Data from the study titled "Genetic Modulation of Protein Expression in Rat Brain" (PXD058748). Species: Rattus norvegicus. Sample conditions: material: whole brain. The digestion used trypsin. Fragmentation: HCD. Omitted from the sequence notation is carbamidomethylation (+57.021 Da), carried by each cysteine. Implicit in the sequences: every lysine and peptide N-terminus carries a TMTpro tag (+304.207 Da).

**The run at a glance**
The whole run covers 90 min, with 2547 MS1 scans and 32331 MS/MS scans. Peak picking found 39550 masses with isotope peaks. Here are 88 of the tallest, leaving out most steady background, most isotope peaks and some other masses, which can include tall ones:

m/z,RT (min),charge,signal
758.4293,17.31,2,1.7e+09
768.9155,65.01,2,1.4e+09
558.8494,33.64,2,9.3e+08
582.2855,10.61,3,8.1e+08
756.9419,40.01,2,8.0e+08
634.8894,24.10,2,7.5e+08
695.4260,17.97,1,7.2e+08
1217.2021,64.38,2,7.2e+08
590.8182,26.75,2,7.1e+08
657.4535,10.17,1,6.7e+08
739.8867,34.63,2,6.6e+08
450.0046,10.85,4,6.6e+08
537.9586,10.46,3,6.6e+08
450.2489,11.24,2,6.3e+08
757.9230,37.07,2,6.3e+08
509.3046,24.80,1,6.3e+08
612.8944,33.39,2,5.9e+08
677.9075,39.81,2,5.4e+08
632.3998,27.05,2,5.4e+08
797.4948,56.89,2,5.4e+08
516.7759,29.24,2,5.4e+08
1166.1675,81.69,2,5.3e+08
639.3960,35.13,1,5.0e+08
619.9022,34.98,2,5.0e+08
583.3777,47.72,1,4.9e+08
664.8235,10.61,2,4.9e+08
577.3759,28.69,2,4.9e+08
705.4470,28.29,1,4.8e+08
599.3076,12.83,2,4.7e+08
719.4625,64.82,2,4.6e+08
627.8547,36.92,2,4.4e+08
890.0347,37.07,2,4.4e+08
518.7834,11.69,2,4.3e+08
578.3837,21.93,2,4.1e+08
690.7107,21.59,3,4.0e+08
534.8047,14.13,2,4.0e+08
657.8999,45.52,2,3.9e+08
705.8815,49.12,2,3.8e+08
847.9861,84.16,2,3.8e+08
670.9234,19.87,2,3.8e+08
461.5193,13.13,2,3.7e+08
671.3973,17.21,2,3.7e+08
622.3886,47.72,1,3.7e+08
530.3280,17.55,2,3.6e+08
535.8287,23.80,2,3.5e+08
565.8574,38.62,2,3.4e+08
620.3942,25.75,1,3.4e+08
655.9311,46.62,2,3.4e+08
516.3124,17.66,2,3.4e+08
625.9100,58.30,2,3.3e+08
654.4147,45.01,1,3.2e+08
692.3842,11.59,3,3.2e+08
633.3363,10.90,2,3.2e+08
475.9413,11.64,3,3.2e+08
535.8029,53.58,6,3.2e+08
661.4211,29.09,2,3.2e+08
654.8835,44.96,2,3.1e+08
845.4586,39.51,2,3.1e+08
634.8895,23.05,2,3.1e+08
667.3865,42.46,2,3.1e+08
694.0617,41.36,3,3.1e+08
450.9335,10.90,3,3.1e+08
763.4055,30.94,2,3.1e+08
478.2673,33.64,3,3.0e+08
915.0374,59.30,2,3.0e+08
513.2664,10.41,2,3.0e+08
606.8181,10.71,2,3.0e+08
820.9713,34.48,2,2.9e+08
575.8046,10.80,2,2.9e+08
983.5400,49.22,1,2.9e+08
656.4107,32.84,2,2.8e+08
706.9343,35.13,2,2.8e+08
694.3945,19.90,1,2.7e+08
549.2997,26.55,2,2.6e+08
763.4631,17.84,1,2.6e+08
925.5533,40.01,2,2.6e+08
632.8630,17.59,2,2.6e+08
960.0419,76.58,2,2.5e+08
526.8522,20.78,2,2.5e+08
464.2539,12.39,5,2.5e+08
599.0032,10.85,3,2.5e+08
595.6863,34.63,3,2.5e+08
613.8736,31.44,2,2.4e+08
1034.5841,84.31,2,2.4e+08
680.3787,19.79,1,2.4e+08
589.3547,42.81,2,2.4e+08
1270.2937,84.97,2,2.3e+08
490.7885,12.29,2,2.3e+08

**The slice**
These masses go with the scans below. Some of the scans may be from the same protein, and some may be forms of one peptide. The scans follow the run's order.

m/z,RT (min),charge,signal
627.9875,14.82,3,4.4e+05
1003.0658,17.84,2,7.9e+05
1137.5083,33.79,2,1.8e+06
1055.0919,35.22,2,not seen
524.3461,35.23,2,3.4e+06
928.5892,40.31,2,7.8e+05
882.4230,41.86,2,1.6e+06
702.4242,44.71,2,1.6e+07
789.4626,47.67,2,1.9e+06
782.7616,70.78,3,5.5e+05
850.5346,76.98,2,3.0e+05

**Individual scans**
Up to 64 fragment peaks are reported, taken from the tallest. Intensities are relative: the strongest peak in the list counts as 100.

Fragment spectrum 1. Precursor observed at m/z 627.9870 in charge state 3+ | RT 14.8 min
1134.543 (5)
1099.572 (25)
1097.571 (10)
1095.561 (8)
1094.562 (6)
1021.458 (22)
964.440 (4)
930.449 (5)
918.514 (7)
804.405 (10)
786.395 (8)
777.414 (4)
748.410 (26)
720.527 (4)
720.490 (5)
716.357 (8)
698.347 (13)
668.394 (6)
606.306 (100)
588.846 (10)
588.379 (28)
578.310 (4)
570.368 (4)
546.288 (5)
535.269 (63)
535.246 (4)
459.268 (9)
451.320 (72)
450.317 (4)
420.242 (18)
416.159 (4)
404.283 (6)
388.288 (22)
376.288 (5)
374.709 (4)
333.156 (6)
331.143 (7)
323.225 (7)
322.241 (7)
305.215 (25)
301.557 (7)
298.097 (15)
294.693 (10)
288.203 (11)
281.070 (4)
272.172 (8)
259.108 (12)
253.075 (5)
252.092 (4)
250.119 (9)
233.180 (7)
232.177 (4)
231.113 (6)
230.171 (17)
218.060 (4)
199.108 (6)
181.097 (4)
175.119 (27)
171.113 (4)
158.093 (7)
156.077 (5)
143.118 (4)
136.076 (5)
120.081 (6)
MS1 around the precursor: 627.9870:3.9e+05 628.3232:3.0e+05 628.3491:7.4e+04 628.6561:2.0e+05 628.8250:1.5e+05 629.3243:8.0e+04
Plausible peptides:
  DDAPTCGICHK, probability 0.99
Marked peaks: 143.118 (GI-CO internal) | 171.113 (GI internal) | 181.097 (PT-H2O internal) | 199.108 (PT internal) | 218.060 (CG internal) | 294.693 (y2++) | 298.097 (CH internal) | 305.215 (cleaved tag) | 331.143 (CGI internal) | 374.709 (y3++) | 416.159 (PTCG internal) | 420.242 (b1) | 451.320 (y1) | 535.269 (b2) | 570.368 (y2-H2O) | 578.310 (a3) | 588.379 (y2) | 606.306 (b3) | 748.410 (y3) | 786.395 (b5-H2O) | 804.405 (b5) | 918.514 (y5) | 964.440 (b6) | 1021.458 (b7) | 1134.543 (b8)

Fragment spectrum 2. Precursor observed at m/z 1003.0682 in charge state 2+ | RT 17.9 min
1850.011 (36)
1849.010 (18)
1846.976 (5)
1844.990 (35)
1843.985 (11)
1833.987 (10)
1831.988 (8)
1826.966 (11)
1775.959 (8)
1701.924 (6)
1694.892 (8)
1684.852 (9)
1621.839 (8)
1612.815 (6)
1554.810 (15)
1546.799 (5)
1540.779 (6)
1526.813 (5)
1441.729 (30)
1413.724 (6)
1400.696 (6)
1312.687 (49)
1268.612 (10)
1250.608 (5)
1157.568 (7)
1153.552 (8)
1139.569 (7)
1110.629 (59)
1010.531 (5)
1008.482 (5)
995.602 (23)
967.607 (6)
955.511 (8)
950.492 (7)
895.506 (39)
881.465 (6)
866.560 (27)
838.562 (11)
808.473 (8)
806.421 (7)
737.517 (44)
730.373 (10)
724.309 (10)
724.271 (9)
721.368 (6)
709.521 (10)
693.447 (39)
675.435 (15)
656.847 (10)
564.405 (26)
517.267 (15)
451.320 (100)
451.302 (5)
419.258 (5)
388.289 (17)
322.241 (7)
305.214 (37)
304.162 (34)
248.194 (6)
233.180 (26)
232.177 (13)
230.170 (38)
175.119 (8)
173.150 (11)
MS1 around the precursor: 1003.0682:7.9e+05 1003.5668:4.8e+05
Plausible peptides:
  KEEDSDEIK, probability 0.99
Marked peaks: 305.214 (cleaved tag) | 451.320 (y1) | 564.405 (y2) | 656.847 (b6++) | 675.435 (y3-H2O) | 693.447 (y3) | 709.521 (a1) | 721.368 (b7++) | 737.517 (b1) | 808.473 (y4) | 838.562 (a2) | 866.560 (b2) | 895.506 (y5) | 967.607 (a3) | 995.602 (b3) | 1010.531 (y6) | 1110.629 (b4) | 1139.569 (y7) | 1250.608 (y8-H2O) | 1268.612 (y8) | 1312.687 (b6) | 1441.729 (b7) | 1526.813 (a8) | 1554.810 (b8)

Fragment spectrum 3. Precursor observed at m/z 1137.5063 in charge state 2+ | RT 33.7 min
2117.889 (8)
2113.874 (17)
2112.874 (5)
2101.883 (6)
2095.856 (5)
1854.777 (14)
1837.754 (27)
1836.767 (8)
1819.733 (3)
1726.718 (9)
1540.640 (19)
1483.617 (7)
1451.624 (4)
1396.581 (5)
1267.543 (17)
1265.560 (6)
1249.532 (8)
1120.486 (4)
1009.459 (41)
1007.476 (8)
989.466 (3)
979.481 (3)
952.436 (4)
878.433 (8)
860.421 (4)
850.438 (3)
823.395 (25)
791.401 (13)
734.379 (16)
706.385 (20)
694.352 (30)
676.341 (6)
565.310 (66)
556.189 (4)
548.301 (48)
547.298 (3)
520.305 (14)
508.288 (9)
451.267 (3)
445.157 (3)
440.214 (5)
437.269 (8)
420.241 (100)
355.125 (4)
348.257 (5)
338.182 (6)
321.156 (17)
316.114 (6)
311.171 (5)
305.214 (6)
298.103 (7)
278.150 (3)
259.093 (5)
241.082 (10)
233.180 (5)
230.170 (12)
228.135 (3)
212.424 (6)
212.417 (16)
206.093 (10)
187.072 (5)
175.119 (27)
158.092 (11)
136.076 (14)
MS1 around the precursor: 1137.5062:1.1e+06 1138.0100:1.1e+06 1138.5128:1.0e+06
Plausible peptides:
  DQWGSEEEGEEEGGIYR, probability 0.99
Marked peaks: 136.076 (Y immonium) | 158.092 (y1-NH3) | 175.119 (y1) | 187.072 (EG internal) | 228.135 (GGI internal) | 241.082 (EE-H2O internal) | 259.093 (EE internal) | 298.103 (EEG-H2O internal) | 305.214 (cleaved tag) | 316.114 (EEG internal) | 321.156 (y2-NH3) | 338.182 (y2) | 420.241 (b1) | 445.157 (EEEG internal) | 451.267 (y3) | 508.288 (y4) | 520.305 (a2) | 548.301 (b2) | 565.310 (y5) | 676.341 (y6-H2O) | 694.352 (y6) | 706.385 (a3) | 734.379 (b3) | 791.401 (b4) | 823.395 (y7) | 850.438 (a5) | 860.421 (b5-H2O) | 878.433 (b5) | 952.436 (y8) | 979.481 (a6) | 989.466 (b6-H2O) | 1007.476 (b6) | 1009.459 (y9) | 1120.486 (y10-H2O) | 1249.532 (y11-H2O) | 1265.560 (b8) | 1267.543 (y11) | 1396.581 (y12) | 1451.624 (b10) | 1483.617 (y13) | 1540.640 (y14) | 1726.718 (y15) | 1836.767 (y16-H2O) | 1837.754 (y16-NH3) | 1854.777 (y16)

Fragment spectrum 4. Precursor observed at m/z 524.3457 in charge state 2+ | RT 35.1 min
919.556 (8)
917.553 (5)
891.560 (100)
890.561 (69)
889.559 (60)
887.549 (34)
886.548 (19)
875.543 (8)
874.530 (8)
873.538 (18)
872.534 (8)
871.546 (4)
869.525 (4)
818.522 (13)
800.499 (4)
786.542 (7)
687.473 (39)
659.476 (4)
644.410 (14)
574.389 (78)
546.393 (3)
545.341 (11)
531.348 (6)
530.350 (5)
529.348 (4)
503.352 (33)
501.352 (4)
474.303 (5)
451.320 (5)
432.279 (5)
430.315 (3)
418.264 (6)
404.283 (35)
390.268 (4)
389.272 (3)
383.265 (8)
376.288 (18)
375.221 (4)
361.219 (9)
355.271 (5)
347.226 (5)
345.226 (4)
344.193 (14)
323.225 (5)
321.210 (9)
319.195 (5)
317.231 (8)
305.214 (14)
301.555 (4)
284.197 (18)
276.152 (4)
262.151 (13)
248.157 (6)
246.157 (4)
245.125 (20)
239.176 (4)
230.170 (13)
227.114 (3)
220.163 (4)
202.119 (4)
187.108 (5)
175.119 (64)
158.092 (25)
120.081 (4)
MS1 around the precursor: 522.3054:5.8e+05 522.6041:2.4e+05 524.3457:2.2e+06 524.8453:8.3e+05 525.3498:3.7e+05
Plausible peptides:
  VVAIVSR, probability 0.99
Marked peaks: 158.092 (y1-NH3) | 175.119 (y1) | 187.108 (VS internal) | 245.125 (y2-NH3) | 262.151 (y2) | 284.197 (VAI internal) | 305.214 (cleaved tag) | 344.193 (y3-NH3) | 361.219 (y3) | 376.288 (a1) | 383.265 (VAIV internal) | 404.283 (b1) | 474.303 (y4) | 503.352 (b2) | 545.341 (y5) | 546.393 (a3) | 574.389 (b3) | 644.410 (y6) | 659.476 (a4) | 687.473 (b4) | 786.542 (b5)

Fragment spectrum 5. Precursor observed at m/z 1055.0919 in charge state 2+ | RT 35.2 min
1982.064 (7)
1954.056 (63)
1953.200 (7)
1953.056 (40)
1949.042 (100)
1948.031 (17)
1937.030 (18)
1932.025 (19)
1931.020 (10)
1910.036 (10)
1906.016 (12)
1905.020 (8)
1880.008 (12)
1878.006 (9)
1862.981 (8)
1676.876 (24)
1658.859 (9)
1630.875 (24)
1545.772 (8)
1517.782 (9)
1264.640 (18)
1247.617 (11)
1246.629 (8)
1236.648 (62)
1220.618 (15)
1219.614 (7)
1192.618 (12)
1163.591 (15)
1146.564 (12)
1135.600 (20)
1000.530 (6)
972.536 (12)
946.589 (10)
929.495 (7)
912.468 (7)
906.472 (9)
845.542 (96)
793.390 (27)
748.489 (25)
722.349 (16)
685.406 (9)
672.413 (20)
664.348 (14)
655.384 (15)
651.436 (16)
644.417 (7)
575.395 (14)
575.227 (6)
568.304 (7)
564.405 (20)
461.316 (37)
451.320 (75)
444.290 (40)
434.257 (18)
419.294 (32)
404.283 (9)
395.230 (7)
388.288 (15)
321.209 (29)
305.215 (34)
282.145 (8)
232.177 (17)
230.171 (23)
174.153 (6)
Plausible peptides:
  RPNPCAYTPPSLK, probability 0.99
Marked peaks: 282.145 (PPS internal) | 305.215 (cleaved tag) | 395.230 (PPSL internal) | 451.320 (y1) | 461.316 (b1) | 564.405 (y2) | 644.417 (a3) | 651.436 (y3) | 655.384 (b3-NH3) | 672.413 (b3) | 748.489 (y4) | 845.542 (y5) | 912.468 (b5-NH3) | 929.495 (b5) | 946.589 (y6) | 972.536 (a6) | 1000.530 (b6) | 1135.600 (a7) | 1146.564 (b7-NH3) | 1163.591 (b7) | 1236.648 (a8) | 1246.629 (b8-H2O) | 1247.617 (b8-NH3) | 1264.640 (b8) | 1517.782 (a11) | 1545.772 (b11) | 1630.875 (a12) | 1658.859 (b12)

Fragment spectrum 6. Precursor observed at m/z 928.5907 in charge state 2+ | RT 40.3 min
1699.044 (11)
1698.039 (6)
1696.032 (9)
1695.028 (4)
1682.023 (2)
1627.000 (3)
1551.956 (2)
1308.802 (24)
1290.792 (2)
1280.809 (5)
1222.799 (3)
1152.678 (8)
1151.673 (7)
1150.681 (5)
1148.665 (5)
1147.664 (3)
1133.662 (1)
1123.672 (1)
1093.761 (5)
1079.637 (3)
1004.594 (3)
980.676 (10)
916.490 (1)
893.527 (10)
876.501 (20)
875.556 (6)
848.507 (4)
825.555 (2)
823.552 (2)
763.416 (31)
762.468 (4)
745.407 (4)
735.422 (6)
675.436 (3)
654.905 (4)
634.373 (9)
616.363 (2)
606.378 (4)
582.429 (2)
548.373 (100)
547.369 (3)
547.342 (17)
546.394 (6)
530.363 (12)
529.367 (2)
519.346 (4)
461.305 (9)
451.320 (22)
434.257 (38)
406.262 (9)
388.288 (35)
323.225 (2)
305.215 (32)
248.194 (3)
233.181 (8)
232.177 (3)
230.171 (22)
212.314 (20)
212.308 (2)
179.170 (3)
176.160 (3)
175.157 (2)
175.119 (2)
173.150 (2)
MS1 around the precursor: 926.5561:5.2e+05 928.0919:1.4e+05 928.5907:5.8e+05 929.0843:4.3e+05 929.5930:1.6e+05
Plausible peptides:
  ELSELKPK, probability 0.99
Marked peaks: 305.215 (cleaved tag) | 406.262 (a1) | 434.257 (b1) | 451.320 (y1) | 519.346 (a2) | 530.363 (y2-H2O) | 546.394 (LK internal) | 547.342 (b2) | 548.373 (y2) | 606.378 (a3) | 616.363 (b3-H2O) | 634.373 (b3) | 654.905 (b6++) | 675.436 (ELK internal) | 735.422 (a4) | 745.407 (b4-H2O) | 762.468 (SELK internal) | 763.416 (b4) | 848.507 (a5) | 876.501 (b5) | 980.676 (y3) | 1093.761 (y4) | 1222.799 (y5) | 1280.809 (a6) | 1290.792 (b6-H2O) | 1308.802 (b6)

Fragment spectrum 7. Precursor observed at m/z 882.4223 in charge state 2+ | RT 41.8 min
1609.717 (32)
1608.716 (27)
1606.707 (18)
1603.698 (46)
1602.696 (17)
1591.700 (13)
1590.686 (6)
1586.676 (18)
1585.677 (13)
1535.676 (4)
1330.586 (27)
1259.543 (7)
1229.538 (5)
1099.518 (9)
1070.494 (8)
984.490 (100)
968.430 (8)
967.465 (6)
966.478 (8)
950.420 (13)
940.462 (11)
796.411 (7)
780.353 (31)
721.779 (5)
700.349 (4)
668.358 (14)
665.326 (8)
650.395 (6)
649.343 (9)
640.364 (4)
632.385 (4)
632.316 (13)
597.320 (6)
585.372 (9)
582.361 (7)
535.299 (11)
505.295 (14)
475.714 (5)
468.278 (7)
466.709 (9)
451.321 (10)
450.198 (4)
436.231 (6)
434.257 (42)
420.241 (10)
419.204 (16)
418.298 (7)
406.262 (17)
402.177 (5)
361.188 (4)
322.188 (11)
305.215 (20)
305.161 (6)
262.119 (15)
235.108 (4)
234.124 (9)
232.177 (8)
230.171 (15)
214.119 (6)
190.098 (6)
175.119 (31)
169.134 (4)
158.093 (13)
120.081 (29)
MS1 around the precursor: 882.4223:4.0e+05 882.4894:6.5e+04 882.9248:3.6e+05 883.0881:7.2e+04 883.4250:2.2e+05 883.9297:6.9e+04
Plausible peptides:
  EACDTSFNVNFR, probability 0.99
Marked peaks: 120.081 (F immonium) | 158.093 (y1-NH3) | 175.119 (y1) | 214.119 (NV internal) | 234.124 (FN-CO internal) | 235.108 (SF internal) | 262.119 (FN internal) | 305.161 (y2-NH3) | 305.215 (cleaved tag) | 322.188 (y2) | 361.188 (FNV internal) | 406.262 (a1) | 419.204 (y3-NH3) | 434.257 (b1) | 436.231 (y3) | 450.198 (TSFN internal) | 505.295 (b2) | 535.299 (y4) | 632.316 (y5-NH3) | 649.343 (y5) | 665.326 (b3) | 780.353 (b4) | 796.411 (y6) | 950.420 (b6-H2O) | 966.478 (y8-H2O) | 967.465 (y8-NH3) | 968.430 (b6) | 984.490 (y8) | 1099.518 (y9) | 1229.538 (b8) | 1259.543 (y10) | 1330.586 (y11)

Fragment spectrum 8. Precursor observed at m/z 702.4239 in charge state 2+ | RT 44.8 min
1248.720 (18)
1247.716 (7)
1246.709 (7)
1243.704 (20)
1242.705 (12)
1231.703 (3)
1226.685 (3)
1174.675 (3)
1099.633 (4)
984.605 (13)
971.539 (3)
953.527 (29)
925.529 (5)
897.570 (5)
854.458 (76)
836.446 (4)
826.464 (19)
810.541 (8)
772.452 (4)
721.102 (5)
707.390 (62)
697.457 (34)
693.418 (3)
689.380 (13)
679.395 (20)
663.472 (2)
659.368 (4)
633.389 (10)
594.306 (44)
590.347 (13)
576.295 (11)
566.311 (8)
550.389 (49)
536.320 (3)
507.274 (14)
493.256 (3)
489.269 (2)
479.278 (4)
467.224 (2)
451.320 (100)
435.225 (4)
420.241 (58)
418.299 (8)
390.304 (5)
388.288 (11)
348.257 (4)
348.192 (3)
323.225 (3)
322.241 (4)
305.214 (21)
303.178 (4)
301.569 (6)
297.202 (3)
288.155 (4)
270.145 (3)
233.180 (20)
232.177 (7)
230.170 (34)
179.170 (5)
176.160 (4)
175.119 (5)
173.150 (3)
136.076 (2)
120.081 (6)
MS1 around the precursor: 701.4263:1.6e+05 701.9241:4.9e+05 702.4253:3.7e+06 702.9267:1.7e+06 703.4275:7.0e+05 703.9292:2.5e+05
Plausible peptides:
  DSSLFVK, probability 0.99
Marked peaks: 120.081 (F immonium) | 270.145 (SSL-H2O internal) | 288.155 (SSL internal) | 305.214 (cleaved tag) | 348.192 (SLF internal) | 420.241 (b1) | 435.225 (SSLF internal) | 451.320 (y1) | 479.278 (a2) | 507.274 (b2) | 550.389 (y2) | 566.311 (a3) | 576.295 (b3-H2O) | 594.306 (b3) | 679.395 (a4) | 689.380 (b4-H2O) | 693.418 (parent-H2O++) | 697.457 (y3) | 707.390 (b4) | 810.541 (y4) | 826.464 (a5) | 836.446 (b5-H2O) | 854.458 (b5) | 897.570 (y5) | 925.529 (a6) | 953.527 (b6) | 984.605 (y6)

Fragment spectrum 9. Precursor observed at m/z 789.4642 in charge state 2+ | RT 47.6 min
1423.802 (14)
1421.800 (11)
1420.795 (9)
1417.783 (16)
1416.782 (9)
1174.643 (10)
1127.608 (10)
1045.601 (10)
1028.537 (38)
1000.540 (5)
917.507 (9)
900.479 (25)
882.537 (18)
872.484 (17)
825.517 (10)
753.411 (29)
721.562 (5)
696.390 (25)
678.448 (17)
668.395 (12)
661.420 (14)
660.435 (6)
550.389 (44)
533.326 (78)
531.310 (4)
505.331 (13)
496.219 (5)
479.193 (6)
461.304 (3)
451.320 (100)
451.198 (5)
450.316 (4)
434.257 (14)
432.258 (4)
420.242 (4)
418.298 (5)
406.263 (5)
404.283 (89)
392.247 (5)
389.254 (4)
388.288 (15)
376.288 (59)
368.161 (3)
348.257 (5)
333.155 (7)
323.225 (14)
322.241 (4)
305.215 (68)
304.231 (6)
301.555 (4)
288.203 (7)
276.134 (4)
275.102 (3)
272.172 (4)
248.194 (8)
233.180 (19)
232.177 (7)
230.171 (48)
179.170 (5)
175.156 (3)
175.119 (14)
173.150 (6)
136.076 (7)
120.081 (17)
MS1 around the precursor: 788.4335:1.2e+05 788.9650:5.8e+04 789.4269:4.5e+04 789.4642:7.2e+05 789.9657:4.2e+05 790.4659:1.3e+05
Plausible peptides:
  VEYGFQVK, probability 0.99
Marked peaks: 120.081 (F immonium) | 136.076 (Y immonium) | 276.134 (FQ internal) | 305.215 (cleaved tag) | 333.155 (GFQ internal) | 368.161 (YGF internal) | 376.288 (a1) | 404.283 (b1) | 451.320 (y1) | 496.219 (YGFQ internal) | 505.331 (a2) | 533.326 (b2) | 550.389 (y2) | 660.435 (y3-H2O) | 661.420 (y3-NH3) | 668.395 (a3) | 678.448 (y3) | 696.390 (b3) | 753.411 (b4) | 825.517 (y4) | 872.484 (a5) | 882.537 (y5) | 900.479 (b5) | 1000.540 (a6) | 1028.537 (b6) | 1045.601 (y6) | 1127.608 (b7) | 1174.643 (y7)

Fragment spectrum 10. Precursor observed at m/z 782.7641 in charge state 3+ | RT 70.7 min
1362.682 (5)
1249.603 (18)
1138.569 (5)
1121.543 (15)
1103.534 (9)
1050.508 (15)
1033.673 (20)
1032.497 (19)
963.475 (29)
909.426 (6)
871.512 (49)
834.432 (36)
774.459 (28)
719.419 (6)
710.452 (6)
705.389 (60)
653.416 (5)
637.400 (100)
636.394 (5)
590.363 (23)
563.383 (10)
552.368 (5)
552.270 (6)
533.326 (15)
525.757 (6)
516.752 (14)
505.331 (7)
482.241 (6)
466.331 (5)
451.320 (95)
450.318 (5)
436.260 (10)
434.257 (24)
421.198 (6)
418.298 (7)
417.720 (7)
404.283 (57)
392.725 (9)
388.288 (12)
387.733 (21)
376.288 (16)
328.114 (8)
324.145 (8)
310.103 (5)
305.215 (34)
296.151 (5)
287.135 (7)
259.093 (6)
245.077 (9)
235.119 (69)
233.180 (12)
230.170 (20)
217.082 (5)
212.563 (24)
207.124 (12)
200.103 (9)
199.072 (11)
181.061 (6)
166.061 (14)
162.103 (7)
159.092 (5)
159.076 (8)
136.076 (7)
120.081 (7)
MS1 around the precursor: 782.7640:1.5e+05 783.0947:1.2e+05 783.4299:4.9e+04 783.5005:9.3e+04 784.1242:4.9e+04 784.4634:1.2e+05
Plausible peptides:
  VWDEESAQLLPHWK, probability 0.99
Marked peaks: 159.076 (SA internal) | 159.092 (W immonium) | 199.072 (ES-H2O internal) | 200.103 (AQ internal) | 207.124 (PH-CO internal) | 217.082 (ES internal) | 235.119 (PH internal) | 245.077 (DE internal) | 259.093 (EE internal) | 287.135 (SAQ internal) | 296.151 (HW-CO internal) | 305.215 (cleaved tag) | 324.145 (HW internal) | 376.288 (a1) | 387.733 (y3++) | 404.283 (b1) | 421.198 (PHW internal) | 436.260 (y4++) | 451.320 (y1) | 590.363 (b2) | 637.400 (y2) | 705.389 (b3) | 774.459 (y3) | 834.432 (b4) | 871.512 (y4) | 963.475 (b5) | 1032.497 (b6-H2O) | 1050.508 (b6) | 1103.534 (b7-H2O) | 1121.543 (b7) | 1249.603 (b8) | 1362.682 (b9)

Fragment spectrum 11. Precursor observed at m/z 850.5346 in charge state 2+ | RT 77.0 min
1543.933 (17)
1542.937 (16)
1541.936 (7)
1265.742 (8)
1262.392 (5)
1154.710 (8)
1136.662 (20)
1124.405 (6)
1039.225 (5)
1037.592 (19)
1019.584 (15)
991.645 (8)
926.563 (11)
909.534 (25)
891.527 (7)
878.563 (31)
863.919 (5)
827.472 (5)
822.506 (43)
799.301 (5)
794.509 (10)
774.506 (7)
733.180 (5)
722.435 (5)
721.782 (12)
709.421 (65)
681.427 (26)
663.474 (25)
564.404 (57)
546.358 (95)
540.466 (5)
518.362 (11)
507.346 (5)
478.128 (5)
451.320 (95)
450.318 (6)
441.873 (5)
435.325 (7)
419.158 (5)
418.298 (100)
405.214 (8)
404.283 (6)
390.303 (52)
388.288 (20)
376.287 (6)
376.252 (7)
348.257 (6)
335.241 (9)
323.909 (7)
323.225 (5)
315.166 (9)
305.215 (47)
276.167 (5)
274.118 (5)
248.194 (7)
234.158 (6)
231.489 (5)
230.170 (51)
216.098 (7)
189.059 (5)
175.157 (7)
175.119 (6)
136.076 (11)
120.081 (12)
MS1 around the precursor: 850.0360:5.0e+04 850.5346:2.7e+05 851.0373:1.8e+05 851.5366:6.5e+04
Plausible peptides:
  LQYLSQVLK, probability 0.99
Marked peaks: 136.076 (Y immonium) | 216.098 (SQ internal) | 305.215 (cleaved tag) | 315.166 (SQV internal) | 390.303 (a1) | 405.214 (QYL internal) | 418.298 (b1) | 451.320 (y1) | 518.362 (a2) | 546.358 (b2) | 564.404 (y2) | 663.474 (y3) | 681.427 (a3) | 709.421 (b3) | 774.506 (y4-NH3) | 794.509 (a4) | 822.506 (b4) | 878.563 (y5) | 891.527 (b5-H2O) | 909.534 (b5) | 991.645 (y6) | 1019.584 (b6-H2O) | 1037.592 (b6) | 1136.662 (b7) | 1154.710 (y7) | 1265.742 (y8-NH3)

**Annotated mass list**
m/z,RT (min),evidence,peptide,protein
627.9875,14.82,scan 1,DDAPTCGICHK,Rims1
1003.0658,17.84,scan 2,KEEDSDEIK,Chordc1
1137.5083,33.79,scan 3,DQWGSEEEGEEEGGIYR,Cdc42ep4
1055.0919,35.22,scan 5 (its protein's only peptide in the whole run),RPNPCAYTPPSLK,Ppp1r1b (rests on one peptide)
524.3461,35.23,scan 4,VVAIVSR,Rims1
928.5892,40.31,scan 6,ELSELKPK,Chordc1
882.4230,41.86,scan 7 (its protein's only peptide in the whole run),EACDTSFNVNFR,Dcxr (rests on one peptide)
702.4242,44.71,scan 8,DSSLFVK,Cdc42ep4
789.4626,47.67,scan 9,VEYGFQVK,C4
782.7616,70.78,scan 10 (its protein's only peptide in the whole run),VWDEESAQLLPHWK,Ssh3 (rests on one peptide)
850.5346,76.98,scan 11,LQYLSQVLK,Cyp46a1

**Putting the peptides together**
- Scans 1 and 4: 2 peptides of Regulating synaptic membrane exocytosis protein 1 (Rims1, Q9JIR4). These scans cover residues 134-144 and 1361-1367 of its 1615 residues.
- Scans 2 and 6: 2 peptides of Cysteine and histidine-rich domain-containing protein 1 (Chordc1, D4A4T9). These scans cover residues 84-91 and 144-152 of its 331 residues.
- Scans 3 and 8: 2 peptides of CDC42 effector protein (Rho GTPase binding) 4 (Predicted), isoform CRA_a (Cdc42ep4, A0A8I5Y758). These scans cover residues 106-112 and 219-235 of its 350 residues.